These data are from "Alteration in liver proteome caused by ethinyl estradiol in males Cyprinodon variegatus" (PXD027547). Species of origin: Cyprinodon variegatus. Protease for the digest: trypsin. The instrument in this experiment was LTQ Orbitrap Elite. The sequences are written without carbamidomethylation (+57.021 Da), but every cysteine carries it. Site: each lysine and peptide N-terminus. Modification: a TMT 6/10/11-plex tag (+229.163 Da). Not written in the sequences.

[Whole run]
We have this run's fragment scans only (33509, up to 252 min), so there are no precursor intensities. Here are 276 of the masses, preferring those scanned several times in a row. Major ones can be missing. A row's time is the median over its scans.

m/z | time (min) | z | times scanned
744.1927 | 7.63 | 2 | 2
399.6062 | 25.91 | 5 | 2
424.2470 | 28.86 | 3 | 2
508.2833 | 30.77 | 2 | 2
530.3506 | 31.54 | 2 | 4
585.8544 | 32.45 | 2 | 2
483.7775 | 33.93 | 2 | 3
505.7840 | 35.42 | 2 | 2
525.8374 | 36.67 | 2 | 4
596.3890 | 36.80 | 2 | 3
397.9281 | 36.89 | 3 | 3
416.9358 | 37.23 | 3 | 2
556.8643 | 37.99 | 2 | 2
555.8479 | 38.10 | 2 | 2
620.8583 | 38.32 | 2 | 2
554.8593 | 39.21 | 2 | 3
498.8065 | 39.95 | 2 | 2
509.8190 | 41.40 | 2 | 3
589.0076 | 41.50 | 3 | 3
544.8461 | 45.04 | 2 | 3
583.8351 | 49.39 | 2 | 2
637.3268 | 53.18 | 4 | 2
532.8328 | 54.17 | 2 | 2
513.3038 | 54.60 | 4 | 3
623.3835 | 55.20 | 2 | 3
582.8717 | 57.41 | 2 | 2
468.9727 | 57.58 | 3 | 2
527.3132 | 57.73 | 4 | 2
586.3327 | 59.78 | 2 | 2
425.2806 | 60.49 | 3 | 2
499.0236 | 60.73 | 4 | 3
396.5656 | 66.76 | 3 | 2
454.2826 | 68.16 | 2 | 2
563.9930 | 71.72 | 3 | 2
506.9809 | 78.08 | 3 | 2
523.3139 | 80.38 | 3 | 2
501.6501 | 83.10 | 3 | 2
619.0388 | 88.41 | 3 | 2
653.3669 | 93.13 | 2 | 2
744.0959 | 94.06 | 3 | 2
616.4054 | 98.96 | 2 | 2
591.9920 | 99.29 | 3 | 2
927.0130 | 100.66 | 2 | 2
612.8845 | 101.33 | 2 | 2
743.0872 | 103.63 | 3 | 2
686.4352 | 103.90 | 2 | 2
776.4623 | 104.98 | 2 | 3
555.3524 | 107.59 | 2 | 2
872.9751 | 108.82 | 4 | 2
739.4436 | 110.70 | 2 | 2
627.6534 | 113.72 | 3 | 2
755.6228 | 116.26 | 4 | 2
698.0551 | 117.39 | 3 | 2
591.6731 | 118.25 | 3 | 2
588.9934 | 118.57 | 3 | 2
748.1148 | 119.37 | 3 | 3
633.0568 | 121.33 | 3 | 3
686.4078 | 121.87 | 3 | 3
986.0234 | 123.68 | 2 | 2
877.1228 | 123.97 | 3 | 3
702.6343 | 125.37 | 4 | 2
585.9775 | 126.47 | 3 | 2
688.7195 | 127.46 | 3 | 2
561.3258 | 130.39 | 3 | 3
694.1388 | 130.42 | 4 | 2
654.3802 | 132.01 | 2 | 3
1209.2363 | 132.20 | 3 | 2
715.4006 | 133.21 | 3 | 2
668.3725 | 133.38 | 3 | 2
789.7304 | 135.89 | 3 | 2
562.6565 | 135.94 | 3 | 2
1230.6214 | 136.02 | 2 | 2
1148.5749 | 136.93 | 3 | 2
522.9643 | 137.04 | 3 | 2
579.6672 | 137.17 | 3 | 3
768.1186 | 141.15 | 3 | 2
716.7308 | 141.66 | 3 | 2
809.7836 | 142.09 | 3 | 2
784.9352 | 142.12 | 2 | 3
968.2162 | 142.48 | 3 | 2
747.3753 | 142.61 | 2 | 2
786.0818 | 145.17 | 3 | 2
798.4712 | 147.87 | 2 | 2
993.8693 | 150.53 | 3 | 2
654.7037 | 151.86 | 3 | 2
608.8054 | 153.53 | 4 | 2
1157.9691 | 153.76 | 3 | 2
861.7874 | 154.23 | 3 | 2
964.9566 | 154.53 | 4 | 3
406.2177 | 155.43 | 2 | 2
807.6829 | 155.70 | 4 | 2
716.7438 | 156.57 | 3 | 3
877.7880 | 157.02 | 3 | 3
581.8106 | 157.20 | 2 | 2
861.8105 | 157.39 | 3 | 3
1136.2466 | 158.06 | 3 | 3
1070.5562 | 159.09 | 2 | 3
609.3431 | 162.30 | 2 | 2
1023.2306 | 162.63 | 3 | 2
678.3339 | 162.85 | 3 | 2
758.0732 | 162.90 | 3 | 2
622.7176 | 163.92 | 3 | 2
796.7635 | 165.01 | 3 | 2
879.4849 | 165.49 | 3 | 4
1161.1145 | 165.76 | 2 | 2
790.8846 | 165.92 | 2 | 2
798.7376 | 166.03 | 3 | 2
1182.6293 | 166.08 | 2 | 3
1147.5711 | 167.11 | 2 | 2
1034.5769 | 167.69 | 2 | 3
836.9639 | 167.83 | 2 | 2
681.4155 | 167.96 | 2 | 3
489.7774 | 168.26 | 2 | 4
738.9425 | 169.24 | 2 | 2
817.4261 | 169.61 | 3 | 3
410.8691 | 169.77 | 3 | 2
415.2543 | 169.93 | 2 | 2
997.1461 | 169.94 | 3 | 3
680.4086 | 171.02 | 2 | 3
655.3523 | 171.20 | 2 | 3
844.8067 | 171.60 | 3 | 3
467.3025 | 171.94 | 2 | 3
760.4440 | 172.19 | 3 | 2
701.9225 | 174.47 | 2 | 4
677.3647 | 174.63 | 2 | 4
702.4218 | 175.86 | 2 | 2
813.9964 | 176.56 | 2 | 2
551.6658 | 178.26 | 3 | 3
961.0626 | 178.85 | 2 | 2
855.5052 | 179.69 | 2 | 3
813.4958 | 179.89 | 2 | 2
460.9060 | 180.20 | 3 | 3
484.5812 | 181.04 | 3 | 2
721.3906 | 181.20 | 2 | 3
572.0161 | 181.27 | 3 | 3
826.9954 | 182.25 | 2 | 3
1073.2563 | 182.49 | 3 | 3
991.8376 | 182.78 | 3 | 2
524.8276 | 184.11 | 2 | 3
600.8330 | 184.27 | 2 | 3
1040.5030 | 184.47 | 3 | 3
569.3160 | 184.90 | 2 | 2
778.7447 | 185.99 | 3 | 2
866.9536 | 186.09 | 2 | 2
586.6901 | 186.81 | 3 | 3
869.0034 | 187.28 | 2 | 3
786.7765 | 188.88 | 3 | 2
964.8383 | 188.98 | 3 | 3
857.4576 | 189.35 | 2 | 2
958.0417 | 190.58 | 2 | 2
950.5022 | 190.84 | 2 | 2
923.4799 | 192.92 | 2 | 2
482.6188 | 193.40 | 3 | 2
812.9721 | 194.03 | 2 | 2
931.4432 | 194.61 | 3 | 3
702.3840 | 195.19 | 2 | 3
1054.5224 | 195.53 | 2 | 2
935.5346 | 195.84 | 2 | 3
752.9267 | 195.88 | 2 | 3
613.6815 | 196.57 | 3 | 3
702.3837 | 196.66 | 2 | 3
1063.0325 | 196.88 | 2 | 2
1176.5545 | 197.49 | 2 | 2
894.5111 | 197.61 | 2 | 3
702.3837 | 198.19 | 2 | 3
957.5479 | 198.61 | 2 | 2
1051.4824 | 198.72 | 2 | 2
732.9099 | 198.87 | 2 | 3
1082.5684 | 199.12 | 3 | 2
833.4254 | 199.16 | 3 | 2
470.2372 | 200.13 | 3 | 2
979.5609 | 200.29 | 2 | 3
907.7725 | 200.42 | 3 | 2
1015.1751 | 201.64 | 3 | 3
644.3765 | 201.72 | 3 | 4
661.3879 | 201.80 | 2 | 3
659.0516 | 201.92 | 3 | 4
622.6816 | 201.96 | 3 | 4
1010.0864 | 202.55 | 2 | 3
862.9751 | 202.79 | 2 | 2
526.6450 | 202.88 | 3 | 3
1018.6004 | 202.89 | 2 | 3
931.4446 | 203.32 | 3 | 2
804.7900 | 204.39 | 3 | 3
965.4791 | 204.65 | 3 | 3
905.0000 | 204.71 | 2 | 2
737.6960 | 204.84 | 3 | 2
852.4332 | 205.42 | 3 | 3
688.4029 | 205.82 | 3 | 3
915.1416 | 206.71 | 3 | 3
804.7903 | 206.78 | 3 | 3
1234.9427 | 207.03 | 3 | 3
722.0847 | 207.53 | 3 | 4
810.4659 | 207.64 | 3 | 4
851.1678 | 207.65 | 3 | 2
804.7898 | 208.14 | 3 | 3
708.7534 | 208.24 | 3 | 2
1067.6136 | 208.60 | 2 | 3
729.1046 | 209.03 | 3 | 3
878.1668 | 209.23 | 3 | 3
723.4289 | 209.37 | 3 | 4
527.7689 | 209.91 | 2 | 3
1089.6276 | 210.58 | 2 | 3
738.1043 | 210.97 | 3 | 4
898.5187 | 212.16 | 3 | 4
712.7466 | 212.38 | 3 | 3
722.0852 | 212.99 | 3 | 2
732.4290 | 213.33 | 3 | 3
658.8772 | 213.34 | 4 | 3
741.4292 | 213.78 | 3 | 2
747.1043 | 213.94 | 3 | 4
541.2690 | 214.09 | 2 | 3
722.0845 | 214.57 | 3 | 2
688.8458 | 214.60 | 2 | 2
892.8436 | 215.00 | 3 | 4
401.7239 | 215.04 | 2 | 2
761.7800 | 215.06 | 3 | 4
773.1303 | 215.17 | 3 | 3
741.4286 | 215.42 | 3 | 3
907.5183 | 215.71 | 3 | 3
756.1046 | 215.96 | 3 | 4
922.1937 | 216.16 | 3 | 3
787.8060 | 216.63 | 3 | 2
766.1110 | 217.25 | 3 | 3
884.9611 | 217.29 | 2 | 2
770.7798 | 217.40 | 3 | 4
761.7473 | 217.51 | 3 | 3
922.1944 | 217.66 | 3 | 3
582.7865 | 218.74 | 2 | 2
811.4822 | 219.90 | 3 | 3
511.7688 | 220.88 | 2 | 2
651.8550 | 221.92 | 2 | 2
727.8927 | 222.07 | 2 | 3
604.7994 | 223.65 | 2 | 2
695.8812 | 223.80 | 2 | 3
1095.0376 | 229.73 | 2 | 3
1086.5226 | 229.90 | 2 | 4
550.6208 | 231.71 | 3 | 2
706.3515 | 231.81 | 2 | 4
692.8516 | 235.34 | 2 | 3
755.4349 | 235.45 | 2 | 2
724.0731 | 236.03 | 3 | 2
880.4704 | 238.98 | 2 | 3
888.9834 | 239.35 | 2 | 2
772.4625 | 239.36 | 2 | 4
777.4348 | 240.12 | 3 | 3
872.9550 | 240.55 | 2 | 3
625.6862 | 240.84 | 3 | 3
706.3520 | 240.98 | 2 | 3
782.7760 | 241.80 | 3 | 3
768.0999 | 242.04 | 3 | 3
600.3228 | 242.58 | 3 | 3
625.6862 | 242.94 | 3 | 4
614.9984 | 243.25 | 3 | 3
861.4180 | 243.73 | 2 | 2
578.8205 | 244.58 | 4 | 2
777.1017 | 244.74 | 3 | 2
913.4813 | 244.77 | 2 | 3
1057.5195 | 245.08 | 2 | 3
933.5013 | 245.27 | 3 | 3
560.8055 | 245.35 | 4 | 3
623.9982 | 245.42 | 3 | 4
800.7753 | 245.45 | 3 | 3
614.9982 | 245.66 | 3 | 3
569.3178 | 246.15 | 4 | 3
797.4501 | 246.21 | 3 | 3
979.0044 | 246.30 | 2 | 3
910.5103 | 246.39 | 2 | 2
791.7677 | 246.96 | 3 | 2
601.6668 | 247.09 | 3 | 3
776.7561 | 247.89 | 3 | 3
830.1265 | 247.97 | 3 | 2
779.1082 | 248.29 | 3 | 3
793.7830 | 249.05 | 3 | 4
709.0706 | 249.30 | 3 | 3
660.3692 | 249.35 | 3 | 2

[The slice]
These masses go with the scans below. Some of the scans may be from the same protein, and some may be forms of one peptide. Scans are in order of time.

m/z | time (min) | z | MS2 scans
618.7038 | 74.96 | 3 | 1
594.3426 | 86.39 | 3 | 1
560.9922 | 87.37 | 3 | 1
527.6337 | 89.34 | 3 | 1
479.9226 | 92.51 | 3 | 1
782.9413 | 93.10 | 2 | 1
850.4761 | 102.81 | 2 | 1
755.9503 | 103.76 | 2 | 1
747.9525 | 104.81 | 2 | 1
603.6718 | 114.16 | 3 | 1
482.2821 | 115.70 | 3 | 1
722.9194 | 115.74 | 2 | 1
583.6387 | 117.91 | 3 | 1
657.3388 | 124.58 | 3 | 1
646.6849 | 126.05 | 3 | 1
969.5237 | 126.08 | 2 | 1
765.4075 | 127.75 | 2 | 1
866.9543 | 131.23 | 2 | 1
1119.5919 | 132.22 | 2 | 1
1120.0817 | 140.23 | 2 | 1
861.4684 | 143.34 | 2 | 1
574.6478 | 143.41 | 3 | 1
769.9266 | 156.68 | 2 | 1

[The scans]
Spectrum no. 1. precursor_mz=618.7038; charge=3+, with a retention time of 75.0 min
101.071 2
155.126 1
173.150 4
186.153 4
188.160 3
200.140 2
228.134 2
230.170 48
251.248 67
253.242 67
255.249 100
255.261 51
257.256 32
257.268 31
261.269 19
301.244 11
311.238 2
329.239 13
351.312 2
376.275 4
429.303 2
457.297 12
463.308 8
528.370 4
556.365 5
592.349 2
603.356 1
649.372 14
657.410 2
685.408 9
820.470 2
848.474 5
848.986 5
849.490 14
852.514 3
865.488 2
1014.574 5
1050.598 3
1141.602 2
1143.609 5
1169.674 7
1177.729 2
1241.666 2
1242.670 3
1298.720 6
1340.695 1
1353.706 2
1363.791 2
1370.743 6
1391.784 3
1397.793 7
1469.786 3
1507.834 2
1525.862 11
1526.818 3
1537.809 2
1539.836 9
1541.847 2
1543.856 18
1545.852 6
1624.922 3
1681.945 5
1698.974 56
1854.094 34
Sequence: VQVEYKGESK [almost certain]
From: Heat shock protein 8 (A0A3Q2C716)
Ions assigned: 101.071 = imm. Q | 230.170 = tag ion | 301.244 = a1 | 329.239 = b1 | 376.275 = y1 | 429.303 = a2 | 457.297 = b2 | 463.308 = y2 | 528.370 = a3 | 556.365 = b3 | 592.349 = y3 | 649.372 = y4 | 657.410 = a4 | 685.408 = b4 | 820.470 = a5 | 848.474 = b5 | 1363.791 = a8 | 1391.784 = b8 | 1397.793 = y8 | 1525.862 = y9 | 1854.094 = parent

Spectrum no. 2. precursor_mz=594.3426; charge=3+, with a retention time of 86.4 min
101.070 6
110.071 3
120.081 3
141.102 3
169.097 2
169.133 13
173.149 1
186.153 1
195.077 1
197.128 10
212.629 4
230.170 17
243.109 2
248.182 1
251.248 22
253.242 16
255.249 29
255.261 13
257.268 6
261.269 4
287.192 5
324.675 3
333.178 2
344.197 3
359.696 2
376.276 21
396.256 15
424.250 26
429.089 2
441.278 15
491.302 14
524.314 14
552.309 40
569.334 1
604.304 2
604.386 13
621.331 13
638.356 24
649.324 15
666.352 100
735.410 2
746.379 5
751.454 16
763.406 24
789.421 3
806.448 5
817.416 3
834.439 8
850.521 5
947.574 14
Sequence: GHQNPAPVFLDK [almost certain]
From: ferroxidase (A0A3Q2CWC1)
Ions assigned: 101.070 = imm. Q | 110.071 = imm. H | 120.081 = imm. F | 141.102 = internal PA-28 | 169.097 = internal PA | 169.133 = internal PV-28 | 197.128 = internal PV | 212.629 = b2^2 | 230.170 = tag ion | 243.109 = internal QN | 287.192 = b1 | 324.675 = b4-18^2 | 344.197 = internal PVF | 376.276 = y1 | 396.256 = a2 | 424.250 = b2 | 491.302 = y2 | 524.314 = a3 | 552.309 = b3 | 604.386 = y3 | 638.356 = a4 | 649.324 = b4-17 | 666.352 = b4 | 735.410 = a5 | 746.379 = b5-17 | 751.454 = y4 | 763.406 = b5 | 806.448 = a6 | 817.416 = b6-17 | 834.439 = b6 | 850.521 = y5 | 947.574 = y6

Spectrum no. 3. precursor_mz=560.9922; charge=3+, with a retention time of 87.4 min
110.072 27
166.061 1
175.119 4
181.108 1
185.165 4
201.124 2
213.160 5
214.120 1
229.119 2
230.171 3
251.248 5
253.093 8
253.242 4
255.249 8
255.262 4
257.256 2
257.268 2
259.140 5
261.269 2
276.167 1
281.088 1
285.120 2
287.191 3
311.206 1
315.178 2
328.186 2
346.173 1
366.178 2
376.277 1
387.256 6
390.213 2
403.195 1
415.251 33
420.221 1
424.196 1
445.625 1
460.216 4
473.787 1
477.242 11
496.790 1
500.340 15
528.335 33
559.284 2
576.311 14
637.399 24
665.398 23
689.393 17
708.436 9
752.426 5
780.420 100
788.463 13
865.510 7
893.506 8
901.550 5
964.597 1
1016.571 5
Sequence: GQIHDIVLVGGSTR [almost certain]
From: Heat shock protein 8 (A0A3Q2C716)
Ions assigned: 110.072 = imm. H | 175.119 = y1 | 185.165 = internal IV-28 | 201.124 = internal DI-28 | 213.160 = internal IV | 214.120 = internal VGG | 229.119 = internal DI | 230.171 = tag ion | 253.093 = internal HD | 259.140 = y2-17 | 276.167 = y2 | 287.191 = b1 | 328.186 = internal DIV | 346.173 = y3-17 | 366.178 = internal IHD | 387.256 = a2 | 403.195 = y4-17 | 415.251 = b2 | 420.221 = y4 | 460.216 = y5-17 | 477.242 = y5 | 496.790 = b7^2 | 500.340 = a3 | 528.335 = b3 | 559.284 = y6-17 | 576.311 = y6 | 637.399 = a4 | 665.398 = b4 | 689.393 = y7 | 752.426 = a5 | 780.420 = b5 | 788.463 = y8 | 865.510 = a6 | 893.506 = b6 | 901.550 = y9 | 1016.571 = y10

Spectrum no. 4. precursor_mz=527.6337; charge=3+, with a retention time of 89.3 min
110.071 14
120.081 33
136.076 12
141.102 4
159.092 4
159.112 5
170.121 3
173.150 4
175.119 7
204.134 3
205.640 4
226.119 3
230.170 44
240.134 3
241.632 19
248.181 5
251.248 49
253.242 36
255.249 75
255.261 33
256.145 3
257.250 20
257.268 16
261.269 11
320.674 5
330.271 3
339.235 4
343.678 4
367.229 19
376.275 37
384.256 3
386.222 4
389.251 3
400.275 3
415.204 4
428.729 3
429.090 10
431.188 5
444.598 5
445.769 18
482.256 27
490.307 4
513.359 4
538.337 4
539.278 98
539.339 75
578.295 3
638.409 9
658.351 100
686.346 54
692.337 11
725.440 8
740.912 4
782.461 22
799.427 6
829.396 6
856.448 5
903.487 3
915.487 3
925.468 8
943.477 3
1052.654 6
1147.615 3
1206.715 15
Sequence: HDGFIGSVYK [almost certain]
From: ferroxidase (A0A3Q2CWC1)
Ions assigned: 110.071 = imm. H | 120.081 = imm. F | 136.076 = imm. Y | 230.170 = tag ion | 241.632 = b2^2 | 339.235 = a1 | 343.678 = b4^2 | 367.229 = b1 | 376.275 = y1 | 428.729 = b6^2 | 482.256 = b2 | 539.278 = b3 | 539.339 = y2 | 638.409 = y3 | 658.351 = a4 | 686.346 = b4 | 725.440 = y4 | 782.461 = y5 | 799.427 = b5 | 856.448 = b6 | 915.487 = a7 | 925.468 = b7-18 | 943.477 = b7

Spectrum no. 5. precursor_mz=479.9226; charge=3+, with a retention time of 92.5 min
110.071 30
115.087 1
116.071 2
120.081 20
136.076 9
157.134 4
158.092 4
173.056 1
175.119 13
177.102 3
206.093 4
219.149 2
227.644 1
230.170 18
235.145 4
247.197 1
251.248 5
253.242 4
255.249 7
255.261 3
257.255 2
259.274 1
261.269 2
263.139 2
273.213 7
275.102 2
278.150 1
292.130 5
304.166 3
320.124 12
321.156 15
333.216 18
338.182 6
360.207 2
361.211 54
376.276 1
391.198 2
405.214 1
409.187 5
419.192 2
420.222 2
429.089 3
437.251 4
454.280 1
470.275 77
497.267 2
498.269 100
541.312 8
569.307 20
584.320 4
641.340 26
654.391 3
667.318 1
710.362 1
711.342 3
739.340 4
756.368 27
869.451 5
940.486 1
Sequence: MHAIN(+0.98)GFVYR [almost certain]
From: ferroxidase (A0A3Q2CWC1)
Ions assigned: 110.071 = imm. H | 120.081 = imm. F | 136.076 = imm. Y | 158.092 = y1-17 | 173.056 = internal N(+0.98)G | 175.119 = y1 | 230.170 = tag ion | 235.145 = internal VY-28 | 263.139 = internal VY | 304.166 = internal GFV | 320.124 = internal N(+0.98)GF | 321.156 = y2-17 | 333.216 = a1 | 338.182 = y2 | 361.211 = b1 | 419.192 = internal N(+0.98)GFV | 420.222 = y3-17 | 437.251 = y3 | 470.275 = a2 | 498.269 = b2 | 541.312 = a3 | 569.307 = b3 | 584.320 = y4 | 641.340 = y5 | 739.340 = y6-17 | 756.368 = y6 | 869.451 = y7 | 940.486 = y8

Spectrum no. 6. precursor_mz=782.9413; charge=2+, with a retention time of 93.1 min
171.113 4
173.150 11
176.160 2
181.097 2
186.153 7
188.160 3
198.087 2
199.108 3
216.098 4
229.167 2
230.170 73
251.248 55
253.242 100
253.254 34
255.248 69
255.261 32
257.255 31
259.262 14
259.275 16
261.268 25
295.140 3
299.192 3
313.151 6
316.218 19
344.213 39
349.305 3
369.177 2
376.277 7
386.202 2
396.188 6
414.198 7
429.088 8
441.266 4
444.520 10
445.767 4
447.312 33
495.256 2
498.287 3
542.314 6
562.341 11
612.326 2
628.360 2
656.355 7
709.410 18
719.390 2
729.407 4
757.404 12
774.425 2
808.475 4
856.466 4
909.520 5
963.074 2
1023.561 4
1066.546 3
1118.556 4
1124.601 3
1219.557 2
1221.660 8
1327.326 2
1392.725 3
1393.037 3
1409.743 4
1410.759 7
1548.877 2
Sequence: NPTNTVFDAK [almost certain]
From: Heat shock protein 8 (A0A3Q2C716)
Ions assigned: 230.170 = tag ion | 295.140 = internal PTN-18 | 313.151 = internal PTN | 316.218 = a1 | 344.213 = b1 | 376.277 = y1 | 414.198 = internal PTNT | 441.266 = b2 | 447.312 = y2 | 542.314 = b3 | 562.341 = y3 | 628.360 = a4 | 656.355 = b4 | 709.410 = y4 | 729.407 = a5 | 757.404 = b5 | 774.425 = parent-17^2 | 808.475 = y5 | 856.466 = b6 | 909.520 = y6 | 1023.561 = y7 | 1118.556 = b8 | 1124.601 = y8 | 1221.660 = y9

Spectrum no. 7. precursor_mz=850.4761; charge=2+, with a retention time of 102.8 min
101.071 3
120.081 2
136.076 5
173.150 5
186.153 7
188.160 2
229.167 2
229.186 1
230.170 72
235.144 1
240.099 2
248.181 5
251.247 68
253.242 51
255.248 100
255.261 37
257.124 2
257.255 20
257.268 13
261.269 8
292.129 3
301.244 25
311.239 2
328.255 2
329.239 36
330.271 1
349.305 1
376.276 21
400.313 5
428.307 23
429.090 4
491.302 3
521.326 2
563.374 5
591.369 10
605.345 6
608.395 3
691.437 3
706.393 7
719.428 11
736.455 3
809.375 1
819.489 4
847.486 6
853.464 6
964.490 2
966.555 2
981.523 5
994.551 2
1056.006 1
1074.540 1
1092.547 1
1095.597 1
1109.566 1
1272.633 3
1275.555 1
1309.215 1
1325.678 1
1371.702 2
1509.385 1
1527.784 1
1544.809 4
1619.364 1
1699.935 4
Sequence: VVYQQFTNDK [almost certain]
From: ferroxidase (A0A3Q2CWC1)
Ions assigned: 101.071 = imm. Q | 120.081 = imm. F | 136.076 = imm. Y | 230.170 = tag ion | 301.244 = a1 | 329.239 = b1 | 376.276 = y1 | 400.313 = a2 | 428.307 = b2 | 491.302 = y2 | 563.374 = a3 | 591.369 = b3 | 605.345 = y3 | 691.437 = a4 | 706.393 = y4 | 719.428 = b4 | 819.489 = a5 | 847.486 = b5 | 853.464 = y5 | 964.490 = y6-17 | 966.555 = a6 | 981.523 = y6 | 994.551 = b6 | 1092.547 = y7-17 | 1095.597 = b7 | 1272.633 = y8 | 1371.702 = y9 | 1699.935 = parent

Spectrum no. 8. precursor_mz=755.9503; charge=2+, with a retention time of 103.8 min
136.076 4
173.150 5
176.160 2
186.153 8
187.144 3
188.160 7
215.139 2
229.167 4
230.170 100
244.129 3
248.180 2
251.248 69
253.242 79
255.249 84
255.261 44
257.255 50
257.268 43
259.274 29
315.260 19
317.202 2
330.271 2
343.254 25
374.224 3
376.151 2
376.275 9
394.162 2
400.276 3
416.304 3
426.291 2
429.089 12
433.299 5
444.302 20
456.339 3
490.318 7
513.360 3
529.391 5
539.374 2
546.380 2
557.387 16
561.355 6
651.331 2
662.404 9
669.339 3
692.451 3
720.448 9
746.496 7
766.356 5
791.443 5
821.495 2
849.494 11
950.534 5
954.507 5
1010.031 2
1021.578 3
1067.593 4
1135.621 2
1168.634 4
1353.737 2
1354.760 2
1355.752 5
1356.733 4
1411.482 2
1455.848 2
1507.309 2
Sequence: ITLYETANK [almost certain]
From: Transmembrane protein 256 (A0A3Q2EAJ9)
Ions assigned: 136.076 = imm. Y | 230.170 = tag ion | 315.260 = a1 | 343.254 = b1 | 376.151 = internal YET-18 | 376.275 = y1 | 394.162 = internal YET | 416.304 = a2 | 426.291 = b2-18 | 444.302 = b2 | 490.318 = y2 | 529.391 = a3 | 539.374 = b3-18 | 557.387 = b3 | 561.355 = y3 | 662.404 = y4 | 692.451 = a4 | 720.448 = b4 | 791.443 = y5 | 821.495 = a5 | 849.494 = b5 | 950.534 = b6 | 954.507 = y6 | 1021.578 = b7 | 1067.593 = y7 | 1135.621 = b8 | 1168.634 = y8

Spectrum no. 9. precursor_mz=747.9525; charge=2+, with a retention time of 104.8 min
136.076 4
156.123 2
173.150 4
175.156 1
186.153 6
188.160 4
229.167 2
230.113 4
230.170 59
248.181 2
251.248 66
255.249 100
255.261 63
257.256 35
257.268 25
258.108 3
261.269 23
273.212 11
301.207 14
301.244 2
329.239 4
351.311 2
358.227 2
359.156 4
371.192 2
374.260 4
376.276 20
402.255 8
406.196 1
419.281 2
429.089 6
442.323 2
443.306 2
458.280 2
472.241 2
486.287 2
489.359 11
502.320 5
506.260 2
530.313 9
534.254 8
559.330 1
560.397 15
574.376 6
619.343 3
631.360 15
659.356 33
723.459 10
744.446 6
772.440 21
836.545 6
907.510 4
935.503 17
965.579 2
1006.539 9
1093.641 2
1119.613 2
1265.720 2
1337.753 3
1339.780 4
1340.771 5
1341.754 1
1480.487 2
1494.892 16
Sequence: ATQELYAIK [almost certain]
From: Protein kinase C (A0A3Q2D0P9)
Ions assigned: 136.076 = imm. Y | 230.170 = tag ion | 273.212 = a1 | 301.207 = b1 | 359.156 = internal TQE | 371.192 = internal QEL | 374.260 = a2 | 376.276 = y1 | 402.255 = b2 | 406.196 = internal ELY | 472.241 = internal TQEL | 489.359 = y2 | 502.320 = a3 | 530.313 = b3 | 534.254 = internal QELY | 560.397 = y3 | 631.360 = a4 | 659.356 = b4 | 723.459 = y4 | 744.446 = a5 | 772.440 = b5 | 836.545 = y5 | 907.510 = a6 | 935.503 = b6 | 965.579 = y6 | 1006.539 = b7 | 1093.641 = y7 | 1494.892 = parent

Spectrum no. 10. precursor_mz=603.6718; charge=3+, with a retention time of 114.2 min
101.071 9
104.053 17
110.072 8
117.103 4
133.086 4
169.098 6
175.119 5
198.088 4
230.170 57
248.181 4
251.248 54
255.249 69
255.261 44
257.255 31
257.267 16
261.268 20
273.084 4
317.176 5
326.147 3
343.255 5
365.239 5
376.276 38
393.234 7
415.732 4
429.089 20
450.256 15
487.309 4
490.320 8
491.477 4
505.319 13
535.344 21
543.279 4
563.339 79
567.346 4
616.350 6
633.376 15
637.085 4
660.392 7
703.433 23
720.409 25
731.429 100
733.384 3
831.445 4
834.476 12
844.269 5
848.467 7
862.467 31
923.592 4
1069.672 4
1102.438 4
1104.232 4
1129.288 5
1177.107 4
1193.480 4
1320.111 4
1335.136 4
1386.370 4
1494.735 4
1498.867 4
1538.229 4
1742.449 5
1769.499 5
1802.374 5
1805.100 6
Sequence: YGLPAMVQSQEK [almost certain]
From: Aspartate--tRNA ligase, cytoplasmic (A0A3Q2CH56)
Ions assigned: 101.071 = imm. Q | 104.053 = imm. M | 169.098 = internal PA | 230.170 = tag ion | 365.239 = a1 | 376.276 = y1 | 393.234 = b1 | 415.732 = y5-18^2 | 450.256 = b2 | 487.309 = y2-18 | 505.319 = y2 | 535.344 = a3 | 563.339 = b3 | 616.350 = y3-17 | 633.376 = y3 | 660.392 = b4 | 703.433 = a5 | 720.409 = y4 | 731.429 = b5 | 831.445 = y5-17 | 834.476 = a6 | 848.467 = y5 | 862.467 = b6

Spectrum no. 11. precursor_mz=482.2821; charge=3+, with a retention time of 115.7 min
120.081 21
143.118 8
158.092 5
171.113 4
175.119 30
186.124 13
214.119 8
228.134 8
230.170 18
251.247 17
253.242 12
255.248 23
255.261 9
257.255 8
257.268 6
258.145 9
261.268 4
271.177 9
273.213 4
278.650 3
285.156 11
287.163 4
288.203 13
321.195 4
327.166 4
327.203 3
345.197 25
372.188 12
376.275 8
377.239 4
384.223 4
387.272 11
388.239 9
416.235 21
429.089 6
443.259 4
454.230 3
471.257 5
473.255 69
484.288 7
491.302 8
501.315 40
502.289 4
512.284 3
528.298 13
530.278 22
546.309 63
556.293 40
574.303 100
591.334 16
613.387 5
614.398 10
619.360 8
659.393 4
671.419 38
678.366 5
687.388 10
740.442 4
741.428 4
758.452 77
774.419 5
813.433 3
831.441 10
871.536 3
Sequence: DAGTISGLNVLR [almost certain]
From: Heat shock protein 8 (A0A3Q2C716)
Ions assigned: 143.118 = internal GL-28 | 158.092 = y1-17 | 171.113 = internal GL | 175.119 = y1 | 186.124 = internal NV-28 | 214.119 = internal NV | 228.134 = internal LN | 230.170 = tag ion | 258.145 = internal ISG | 271.177 = y2-17 | 285.156 = internal GLN | 288.203 = y2 | 327.203 = internal LNV | 345.197 = b1 | 372.188 = internal SGLN | 384.223 = internal GLNV | 387.272 = y3 | 388.239 = a2 | 416.235 = b2 | 473.255 = b3 | 484.288 = y4-17 | 501.315 = y4 | 546.309 = a4 | 556.293 = b4-18 | 574.303 = b4 | 614.398 = y5 | 659.393 = a5 | 671.419 = y6 | 687.388 = b5 | 740.442 = y7-18 | 741.428 = y7-17 | 758.452 = y7 | 774.419 = b6 | 813.433 = b7-18 | 831.441 = b7 | 871.536 = y8

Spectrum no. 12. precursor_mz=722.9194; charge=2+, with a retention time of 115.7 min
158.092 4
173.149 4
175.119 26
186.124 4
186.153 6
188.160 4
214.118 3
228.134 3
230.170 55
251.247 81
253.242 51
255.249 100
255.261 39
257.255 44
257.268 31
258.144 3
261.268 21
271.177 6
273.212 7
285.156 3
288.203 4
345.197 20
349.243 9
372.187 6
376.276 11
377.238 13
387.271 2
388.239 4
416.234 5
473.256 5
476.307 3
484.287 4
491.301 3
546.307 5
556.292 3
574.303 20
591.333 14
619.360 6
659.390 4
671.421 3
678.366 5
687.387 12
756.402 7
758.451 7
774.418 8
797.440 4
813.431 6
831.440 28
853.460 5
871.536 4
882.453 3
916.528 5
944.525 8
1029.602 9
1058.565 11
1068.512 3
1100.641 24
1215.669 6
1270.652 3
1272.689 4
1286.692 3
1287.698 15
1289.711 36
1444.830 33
The same neutral mass as scan 11, at another charge and at about the same time. Recurring here: that scan's b6, b7, y1, y2, y3, y6, y7 and y8.
Sequence: DAGTISGLNVLR [almost certain]
From: Heat shock protein 8 (A0A3Q2C716)
Ions assigned: 158.092 = y1-17 | 175.119 = y1 | 230.170 = tag ion | 258.144 = internal ISG | 271.177 = y2-17 | 285.156 = internal GLN | 288.203 = y2 | 345.197 = b1 | 372.187 = internal SGLN | 387.271 = y3 | 388.239 = a2 | 416.234 = b2 | 473.256 = b3 | 484.287 = y4-17 | 546.307 = a4 | 556.292 = b4-18 | 574.303 = b4 | 659.390 = a5 | 671.421 = y6 | 687.387 = b5 | 756.402 = b6-18 | 758.451 = y7 | 774.418 = b6 | 813.431 = b7-18 | 831.440 = b7 | 871.536 = y8 | 916.528 = a8 | 944.525 = b8 | 1029.602 = y10 | 1058.565 = b9 | 1100.641 = y11 | 1444.830 = parent
Likely also present: FVDSFGADK (2+, m/z 722.40): 376.276 = y1 | 476.307 = b2 | 491.301 = y2 | 591.333 = b3 | 619.360 = y4 | 678.366 = b4 | 853.460 = y6 | 882.453 = b6 | 1068.512 = b8

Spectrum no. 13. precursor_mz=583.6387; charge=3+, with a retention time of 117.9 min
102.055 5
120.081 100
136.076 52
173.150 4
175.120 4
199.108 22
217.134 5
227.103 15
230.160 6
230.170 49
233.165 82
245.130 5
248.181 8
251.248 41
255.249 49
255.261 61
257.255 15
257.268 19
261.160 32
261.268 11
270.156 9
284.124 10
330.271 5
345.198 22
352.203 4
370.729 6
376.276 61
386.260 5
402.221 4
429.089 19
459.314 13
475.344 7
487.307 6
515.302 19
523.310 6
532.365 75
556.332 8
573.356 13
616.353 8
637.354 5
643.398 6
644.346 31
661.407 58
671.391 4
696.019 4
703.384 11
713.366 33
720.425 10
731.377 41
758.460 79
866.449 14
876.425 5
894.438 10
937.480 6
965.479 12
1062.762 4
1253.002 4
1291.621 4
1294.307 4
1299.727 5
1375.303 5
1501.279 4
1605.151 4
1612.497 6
Sequence: N(+0.98)GLESYAFNM(+15.99)K [almost certain]
From: Heat shock protein 8 (A0A3Q2C716)
Ions assigned: 102.055 = imm. E | 120.081 = imm. F | 136.076 = imm. Y | 230.170 = tag ion | 345.198 = b1 | 376.276 = y1 | 402.221 = b2 | 459.314 = y2-64 | 487.307 = a3 | 515.302 = b3 | 523.310 = y2 | 573.356 = y3-64 | 616.353 = a4 | 637.354 = y3 | 644.346 = b4 | 703.384 = a5 | 713.366 = b5-18 | 720.425 = y4-64 | 731.377 = b5 | 866.449 = a6 | 876.425 = b6-18 | 894.438 = b6 | 937.480 = a7 | 965.479 = b7

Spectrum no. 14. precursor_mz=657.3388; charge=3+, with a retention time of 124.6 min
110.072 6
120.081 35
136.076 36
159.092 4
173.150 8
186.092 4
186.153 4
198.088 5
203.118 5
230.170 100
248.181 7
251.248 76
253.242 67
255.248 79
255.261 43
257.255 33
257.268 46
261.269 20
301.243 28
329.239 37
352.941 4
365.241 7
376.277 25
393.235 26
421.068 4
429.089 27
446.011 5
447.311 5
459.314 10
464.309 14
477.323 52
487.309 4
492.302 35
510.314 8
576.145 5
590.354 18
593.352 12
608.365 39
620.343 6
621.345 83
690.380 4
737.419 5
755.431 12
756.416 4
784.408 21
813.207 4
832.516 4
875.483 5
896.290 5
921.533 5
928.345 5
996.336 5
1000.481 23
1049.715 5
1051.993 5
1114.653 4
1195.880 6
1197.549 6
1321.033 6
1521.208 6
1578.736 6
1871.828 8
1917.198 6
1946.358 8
Sequence: YVEYTDNTFMTK [almost certain]
From: ferroxidase (A0A3Q2CWC1)
Ions assigned: 120.081 = imm. F | 136.076 = imm. Y | 230.170 = tag ion | 365.241 = a1 | 376.277 = y1 | 393.235 = b1 | 459.314 = y2-18 | 464.309 = a2 | 477.323 = y2 | 492.302 = b2 | 590.354 = y3-18 | 593.352 = a3 | 608.365 = y3 | 621.345 = b3 | 737.419 = y4-18 | 755.431 = y4 | 756.416 = a4 | 784.408 = b4 | 1000.481 = b6

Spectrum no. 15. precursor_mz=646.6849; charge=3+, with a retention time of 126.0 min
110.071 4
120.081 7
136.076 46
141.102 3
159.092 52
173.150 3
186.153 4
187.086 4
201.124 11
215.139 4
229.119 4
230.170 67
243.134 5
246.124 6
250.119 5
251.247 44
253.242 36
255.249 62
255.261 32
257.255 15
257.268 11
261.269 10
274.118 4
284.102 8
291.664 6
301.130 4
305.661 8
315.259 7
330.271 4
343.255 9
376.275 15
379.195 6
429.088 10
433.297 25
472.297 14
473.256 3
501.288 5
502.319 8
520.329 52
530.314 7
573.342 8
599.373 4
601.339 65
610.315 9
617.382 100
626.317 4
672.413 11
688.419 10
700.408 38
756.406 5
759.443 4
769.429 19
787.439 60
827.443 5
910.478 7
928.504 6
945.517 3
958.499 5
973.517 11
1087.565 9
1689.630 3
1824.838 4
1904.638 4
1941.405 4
Sequence: IEEVSWNYAPSGK [almost certain]
From: ferroxidase (A0A3Q2CWC1)
Ions assigned: 136.076 = imm. Y | 159.092 = imm. W | 201.124 = internal EV-28 | 229.119 = internal EV | 230.170 = tag ion | 246.124 = internal SW-28 | 274.118 = internal SW | 301.130 = internal WN | 315.259 = a1 | 343.255 = b1 | 376.275 = y1 | 433.297 = y2 | 472.297 = b2 | 502.319 = y3-18 | 520.329 = y3 | 573.342 = a3 | 599.373 = y4-18 | 601.339 = b3 | 617.382 = y4 | 672.413 = a4 | 688.419 = y5 | 700.408 = b4 | 759.443 = a5 | 769.429 = b5-18 | 787.439 = b5 | 945.517 = a6 | 973.517 = b6 | 1087.565 = b7

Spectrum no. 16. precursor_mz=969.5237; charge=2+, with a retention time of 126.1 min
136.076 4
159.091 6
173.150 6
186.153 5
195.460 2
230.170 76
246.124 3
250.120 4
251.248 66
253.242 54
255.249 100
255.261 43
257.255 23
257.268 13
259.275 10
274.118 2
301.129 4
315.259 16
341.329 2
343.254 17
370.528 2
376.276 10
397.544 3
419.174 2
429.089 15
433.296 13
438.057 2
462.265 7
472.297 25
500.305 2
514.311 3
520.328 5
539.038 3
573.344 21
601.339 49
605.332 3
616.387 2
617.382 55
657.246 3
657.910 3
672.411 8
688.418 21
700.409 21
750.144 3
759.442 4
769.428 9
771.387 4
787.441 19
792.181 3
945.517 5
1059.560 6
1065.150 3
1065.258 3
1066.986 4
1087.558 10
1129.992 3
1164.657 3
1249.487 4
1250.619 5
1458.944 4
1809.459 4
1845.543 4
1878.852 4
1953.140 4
The same neutral mass as scan 15, at another charge and at about the same time. Recurring here: that scan's b4, b5, b7, y1, y2, y3, y4 and y5.
Sequence: IEEVSWNYAPSGK [almost certain]
From: ferroxidase (A0A3Q2CWC1)
Ions assigned: 136.076 = imm. Y | 159.091 = imm. W | 230.170 = tag ion | 315.259 = a1 | 343.254 = b1 | 376.276 = y1 | 433.296 = y2 | 472.297 = b2 | 520.328 = y3 | 573.344 = a3 | 601.339 = b3 | 617.382 = y4 | 672.411 = a4 | 688.418 = y5 | 700.409 = b4 | 759.442 = a5 | 769.428 = b5-18 | 787.441 = b5 | 1059.560 = a7 | 1087.558 = b7 | 1250.619 = b8

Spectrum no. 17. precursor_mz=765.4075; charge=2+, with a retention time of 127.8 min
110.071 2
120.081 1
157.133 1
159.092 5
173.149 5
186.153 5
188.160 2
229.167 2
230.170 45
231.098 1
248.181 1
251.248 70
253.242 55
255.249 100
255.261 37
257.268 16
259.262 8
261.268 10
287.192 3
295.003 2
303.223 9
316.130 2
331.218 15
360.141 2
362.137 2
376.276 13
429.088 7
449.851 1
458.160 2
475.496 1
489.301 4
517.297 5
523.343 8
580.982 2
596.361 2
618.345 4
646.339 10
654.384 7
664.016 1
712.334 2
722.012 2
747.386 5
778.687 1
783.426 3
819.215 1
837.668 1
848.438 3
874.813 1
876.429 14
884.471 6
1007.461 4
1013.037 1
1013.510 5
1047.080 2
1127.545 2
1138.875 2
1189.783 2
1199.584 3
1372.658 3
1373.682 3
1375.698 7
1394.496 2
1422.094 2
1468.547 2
Sequence: TWETEMFK [almost certain]
From: ferroxidase (A0A3Q2CWC1)
Ions assigned: 120.081 = imm. F | 159.092 = imm. W | 230.170 = tag ion | 303.223 = a1 | 331.218 = b1 | 360.141 = internal ETE | 362.137 = internal TEM | 376.276 = y1 | 489.301 = a2 | 517.297 = b2 | 523.343 = y2 | 618.345 = a3 | 646.339 = b3 | 654.384 = y3 | 747.386 = b4 | 783.426 = y4 | 848.438 = a5 | 876.429 = b5 | 884.471 = y5 | 1007.461 = b6 | 1013.510 = y6

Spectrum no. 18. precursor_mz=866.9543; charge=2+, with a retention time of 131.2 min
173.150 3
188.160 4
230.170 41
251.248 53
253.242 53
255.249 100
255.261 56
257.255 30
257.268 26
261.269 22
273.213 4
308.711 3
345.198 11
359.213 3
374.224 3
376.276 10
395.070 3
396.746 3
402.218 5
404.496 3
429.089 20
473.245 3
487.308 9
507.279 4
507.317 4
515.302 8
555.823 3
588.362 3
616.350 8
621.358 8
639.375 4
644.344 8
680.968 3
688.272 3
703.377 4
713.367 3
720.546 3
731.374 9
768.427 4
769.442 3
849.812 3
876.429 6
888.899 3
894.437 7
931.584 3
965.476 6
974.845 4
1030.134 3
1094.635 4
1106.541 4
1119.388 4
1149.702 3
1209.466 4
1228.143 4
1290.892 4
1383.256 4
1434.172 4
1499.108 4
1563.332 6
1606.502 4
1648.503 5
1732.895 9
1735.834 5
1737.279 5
Relative to scan 13, the neutral mass is about 16.00 Da lighter. Recurring here: that scan's b1, b2, b3, b4, b5, b6, b7 and y1. Moved by the same mass: that scan's y2 to 507.317, y3 to 621.358.
Sequence: N(+0.98)GLESYAFNMK [almost certain]
From: Heat shock protein 8 (A0A3Q2C716)
Ions assigned: 230.170 = tag ion | 345.198 = b1 | 374.224 = a2 | 376.276 = y1 | 402.218 = b2 | 487.308 = a3 | 507.317 = y2 | 515.302 = b3 | 616.350 = a4 | 621.358 = y3 | 644.344 = b4 | 703.377 = a5 | 713.367 = b5-18 | 731.374 = b5 | 768.427 = y4 | 876.429 = b6-18 | 894.437 = b6 | 965.476 = b7 | 1732.895 = parent

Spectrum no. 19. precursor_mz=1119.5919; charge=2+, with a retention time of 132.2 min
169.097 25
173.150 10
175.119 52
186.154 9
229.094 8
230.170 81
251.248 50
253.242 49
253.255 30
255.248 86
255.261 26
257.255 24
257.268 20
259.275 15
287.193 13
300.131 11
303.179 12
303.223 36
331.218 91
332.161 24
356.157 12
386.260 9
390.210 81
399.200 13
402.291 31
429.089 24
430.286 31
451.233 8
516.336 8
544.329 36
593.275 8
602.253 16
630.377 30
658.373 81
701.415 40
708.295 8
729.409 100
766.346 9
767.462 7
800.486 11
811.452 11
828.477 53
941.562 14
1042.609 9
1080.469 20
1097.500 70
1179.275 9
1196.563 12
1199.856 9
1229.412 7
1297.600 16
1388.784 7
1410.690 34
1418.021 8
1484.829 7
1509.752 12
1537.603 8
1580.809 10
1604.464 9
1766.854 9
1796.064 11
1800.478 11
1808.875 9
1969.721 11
Sequence: TVNNAVITVPAYFNDSQR [almost certain]
From: Heat shock protein 8 (A0A3Q2C716)
Ions assigned: 169.097 = internal PA | 175.119 = y1 | 229.094 = internal NN | 230.170 = tag ion | 300.131 = internal NNA | 303.179 = y2 | 303.223 = a1 | 331.218 = b1 | 332.161 = internal PAY | 390.210 = y3 | 399.200 = internal VNNA | 402.291 = a2 | 430.286 = b2 | 516.336 = a3 | 544.329 = b3 | 593.275 = internal PAYFN | 602.253 = y5-17 | 630.377 = a4 | 658.373 = b4 | 701.415 = a5 | 708.295 = internal PAYFND | 729.409 = b5 | 766.346 = y6 | 800.486 = a6 | 811.452 = b6-17 | 828.477 = b6 | 941.562 = b7 | 1042.609 = b8 | 1080.469 = y9-17 | 1097.500 = y9 | 1196.563 = y10 | 1410.690 = y12 | 1509.752 = y13 | 1580.809 = y14 | 1808.875 = y16

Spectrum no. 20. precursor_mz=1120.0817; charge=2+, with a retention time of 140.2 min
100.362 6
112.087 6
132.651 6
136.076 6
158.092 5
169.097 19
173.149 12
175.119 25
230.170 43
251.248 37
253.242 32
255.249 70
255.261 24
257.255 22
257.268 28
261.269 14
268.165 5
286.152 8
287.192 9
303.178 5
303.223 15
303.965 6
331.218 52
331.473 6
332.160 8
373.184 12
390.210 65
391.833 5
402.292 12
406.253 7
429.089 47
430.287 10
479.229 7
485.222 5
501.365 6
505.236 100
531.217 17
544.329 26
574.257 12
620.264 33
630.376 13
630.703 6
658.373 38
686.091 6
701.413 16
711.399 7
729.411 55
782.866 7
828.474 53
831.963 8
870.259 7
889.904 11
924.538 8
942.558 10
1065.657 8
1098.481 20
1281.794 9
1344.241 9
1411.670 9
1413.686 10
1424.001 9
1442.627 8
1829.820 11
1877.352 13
Relative to scan 19, the neutral mass is about 0.98 Da heavier. Recurring here: that scan's b2, b3, b4, b5, b6, y1, y2 and y3. Shifted by that mass: that scan's y9 to 1098.481.
Sequence: TVNNAVITVPAYFN(+0.98)DSQR [almost certain]
From: Heat shock protein 8 (A0A3Q2C716)
Ions assigned: 112.087 = imm. R-17 | 136.076 = imm. Y | 158.092 = y1-17 | 169.097 = internal PA | 175.119 = y1 | 230.170 = tag ion | 268.165 = internal VPA | 286.152 = y2-17 | 303.178 = y2 | 303.223 = a1 | 331.218 = b1 | 332.160 = internal PAY | 373.184 = y3-17 | 390.210 = y3 | 402.292 = a2 | 430.287 = b2 | 479.229 = internal PAYF | 505.236 = y4 | 544.329 = b3 | 620.264 = y5 | 630.376 = a4 | 658.373 = b4 | 701.413 = a5 | 711.399 = b5-18 | 729.411 = b5 | 828.474 = b6 | 924.538 = b7-17 | 1098.481 = y9

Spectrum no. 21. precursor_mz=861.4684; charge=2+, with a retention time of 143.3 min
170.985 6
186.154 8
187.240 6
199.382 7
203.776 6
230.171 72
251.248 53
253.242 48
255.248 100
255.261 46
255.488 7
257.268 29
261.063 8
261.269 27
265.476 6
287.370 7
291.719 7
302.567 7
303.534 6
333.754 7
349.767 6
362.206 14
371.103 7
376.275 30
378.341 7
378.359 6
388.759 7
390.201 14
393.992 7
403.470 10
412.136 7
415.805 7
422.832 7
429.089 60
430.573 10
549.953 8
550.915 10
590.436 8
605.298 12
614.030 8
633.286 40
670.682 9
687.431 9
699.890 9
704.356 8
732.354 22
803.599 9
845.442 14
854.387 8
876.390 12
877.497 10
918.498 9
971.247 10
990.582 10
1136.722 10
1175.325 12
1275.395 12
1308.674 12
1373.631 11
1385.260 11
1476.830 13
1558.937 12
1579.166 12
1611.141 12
Sequence: CNEVISWLDK [almost certain]
From: Heat shock protein 8 (A0A3Q2C716)
Ions assigned: 230.171 = tag ion | 362.206 = a1 | 376.275 = y1 | 390.201 = b1 | 633.286 = b3 | 704.356 = a4 | 732.354 = b4 | 845.442 = b5 | 877.497 = y5 | 990.582 = y6

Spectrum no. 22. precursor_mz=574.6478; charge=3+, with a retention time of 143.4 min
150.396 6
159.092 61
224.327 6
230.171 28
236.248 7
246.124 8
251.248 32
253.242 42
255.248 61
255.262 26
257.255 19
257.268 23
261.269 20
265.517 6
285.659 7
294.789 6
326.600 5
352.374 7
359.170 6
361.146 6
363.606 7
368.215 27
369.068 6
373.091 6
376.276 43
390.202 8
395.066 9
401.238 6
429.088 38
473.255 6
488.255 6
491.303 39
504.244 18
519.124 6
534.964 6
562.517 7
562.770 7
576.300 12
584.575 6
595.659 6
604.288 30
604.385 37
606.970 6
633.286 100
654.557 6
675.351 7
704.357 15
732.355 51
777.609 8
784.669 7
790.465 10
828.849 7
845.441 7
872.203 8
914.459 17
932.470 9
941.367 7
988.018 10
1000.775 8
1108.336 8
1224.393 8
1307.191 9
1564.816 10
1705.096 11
The same neutral mass as scan 21, in a different charge state and at about the same time. Shared peaks include scan 21's b1, b3, b4, b5 and y1.
Sequence: CNEVISWLDK [almost certain]
From: Heat shock protein 8 (A0A3Q2C716)
Ions assigned: 159.092 = imm. W | 230.171 = tag ion | 376.276 = y1 | 390.202 = b1 | 491.303 = y2 | 504.244 = b2 | 604.385 = y3 | 633.286 = b3 | 704.357 = a4 | 732.355 = b4 | 790.465 = y4 | 845.441 = b5 | 914.459 = b6-18 | 932.470 = b6

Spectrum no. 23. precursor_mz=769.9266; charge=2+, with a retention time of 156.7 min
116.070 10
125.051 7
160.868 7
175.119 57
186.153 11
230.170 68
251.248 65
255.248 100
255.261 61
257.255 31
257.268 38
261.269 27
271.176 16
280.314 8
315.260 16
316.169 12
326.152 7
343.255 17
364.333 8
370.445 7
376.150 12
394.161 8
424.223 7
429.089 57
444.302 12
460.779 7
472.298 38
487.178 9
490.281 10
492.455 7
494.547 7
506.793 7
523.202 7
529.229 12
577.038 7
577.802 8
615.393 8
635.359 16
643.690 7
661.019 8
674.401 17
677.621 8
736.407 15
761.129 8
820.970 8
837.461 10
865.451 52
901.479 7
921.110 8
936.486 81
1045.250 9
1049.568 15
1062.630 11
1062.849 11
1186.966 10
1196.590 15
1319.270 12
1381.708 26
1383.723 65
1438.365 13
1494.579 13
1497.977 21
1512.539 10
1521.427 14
Sequence: LEYTEALAMLR [almost certain]
From: Aspartate--tRNA ligase, cytoplasmic (A0A3Q2CH56)
Ions assigned: 175.119 = y1 | 230.170 = tag ion | 271.176 = y2-17 | 315.260 = a1 | 316.169 = internal LAM | 343.255 = b1 | 376.150 = internal EYT-18 | 394.161 = internal EYT | 444.302 = a2 | 472.298 = b2 | 490.281 = y4 | 523.202 = internal EYTE | 635.359 = b3 | 674.401 = y6 | 736.407 = b4 | 837.461 = a5 | 865.451 = b5 | 936.486 = b6 | 1049.568 = b7 | 1196.590 = y10

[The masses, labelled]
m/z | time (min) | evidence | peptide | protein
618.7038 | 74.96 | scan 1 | VQVEYKGESK | Heat shock protein 8 (A0A3Q2C716)
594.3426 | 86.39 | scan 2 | GHQNPAPVFLDK | ferroxidase (A0A3Q2CWC1)
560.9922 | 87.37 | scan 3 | GQIHDIVLVGGSTR | Heat shock protein 8 (A0A3Q2C716)
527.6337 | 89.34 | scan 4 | HDGFIGSVYK | ferroxidase (A0A3Q2CWC1)
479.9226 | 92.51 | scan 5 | MHAIN(+0.98)GFVYR | ferroxidase (A0A3Q2CWC1)
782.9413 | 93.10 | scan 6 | NPTNTVFDAK | Heat shock protein 8 (A0A3Q2C716)
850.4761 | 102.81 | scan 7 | VVYQQFTNDK | ferroxidase (A0A3Q2CWC1)
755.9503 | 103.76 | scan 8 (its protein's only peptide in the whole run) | ITLYETANK | Transmembrane protein 256 (A0A3Q2EAJ9) (rests on one peptide)
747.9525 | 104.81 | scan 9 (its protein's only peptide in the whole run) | ATQELYAIK | Protein kinase C (A0A3Q2D0P9) (rests on one peptide)
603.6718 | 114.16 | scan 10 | YGLPAMVQSQEK | Aspartate--tRNA ligase, cytoplasmic (A0A3Q2CH56)
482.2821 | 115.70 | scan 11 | DAGTISGLNVLR | Heat shock protein 8 (A0A3Q2C716)
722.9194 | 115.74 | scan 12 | DAGTISGLNVLR | Heat shock protein 8 (A0A3Q2C716)
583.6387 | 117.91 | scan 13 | N(+0.98)GLESYAFNM(+15.99)K | Heat shock protein 8 (A0A3Q2C716)
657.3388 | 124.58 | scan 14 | YVEYTDNTFMTK | ferroxidase (A0A3Q2CWC1)
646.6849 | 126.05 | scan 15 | IEEVSWNYAPSGK | ferroxidase (A0A3Q2CWC1)
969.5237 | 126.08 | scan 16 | IEEVSWNYAPSGK | ferroxidase (A0A3Q2CWC1)
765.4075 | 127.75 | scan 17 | TWETEMFK | ferroxidase (A0A3Q2CWC1)
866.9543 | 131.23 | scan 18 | N(+0.98)GLESYAFNMK | Heat shock protein 8 (A0A3Q2C716)
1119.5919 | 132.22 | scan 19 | TVNNAVITVPAYFNDSQR | Heat shock protein 8 (A0A3Q2C716)
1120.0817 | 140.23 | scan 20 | TVNNAVITVPAYFN(+0.98)DSQR | Heat shock protein 8 (A0A3Q2C716)
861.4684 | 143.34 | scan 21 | CNEVISWLDK | Heat shock protein 8 (A0A3Q2C716)
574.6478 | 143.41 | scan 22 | CNEVISWLDK | Heat shock protein 8 (A0A3Q2C716)
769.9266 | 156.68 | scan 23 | LEYTEALAMLR | Aspartate--tRNA ligase, cytoplasmic (A0A3Q2CH56)

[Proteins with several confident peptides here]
- Scans 1, 3, 6, 11, 12, 13, 18, 19, 20, 21 and 22: 7 peptides of Heat shock protein 8 (A0A3Q2C716). These scans cover residues 62-71, 103-112, 138-155, 160-171, 329-342, 540-550 and 574-583 of its 646 residues.
- Scans 2, 4, 5, 7, 14, 15, 16 and 17: 7 peptides of ferroxidase (A0A3Q2CWC1). These scans cover residues 28-40, 416-427, 623-632, 753-782 and 784-793 of its 1071 residues.
- Scans 10 and 23: 2 peptides of Aspartate--tRNA ligase, cytoplasmic (A0A3Q2CH56). These scans cover residues 59-70 and 376-386 of its 531 residues.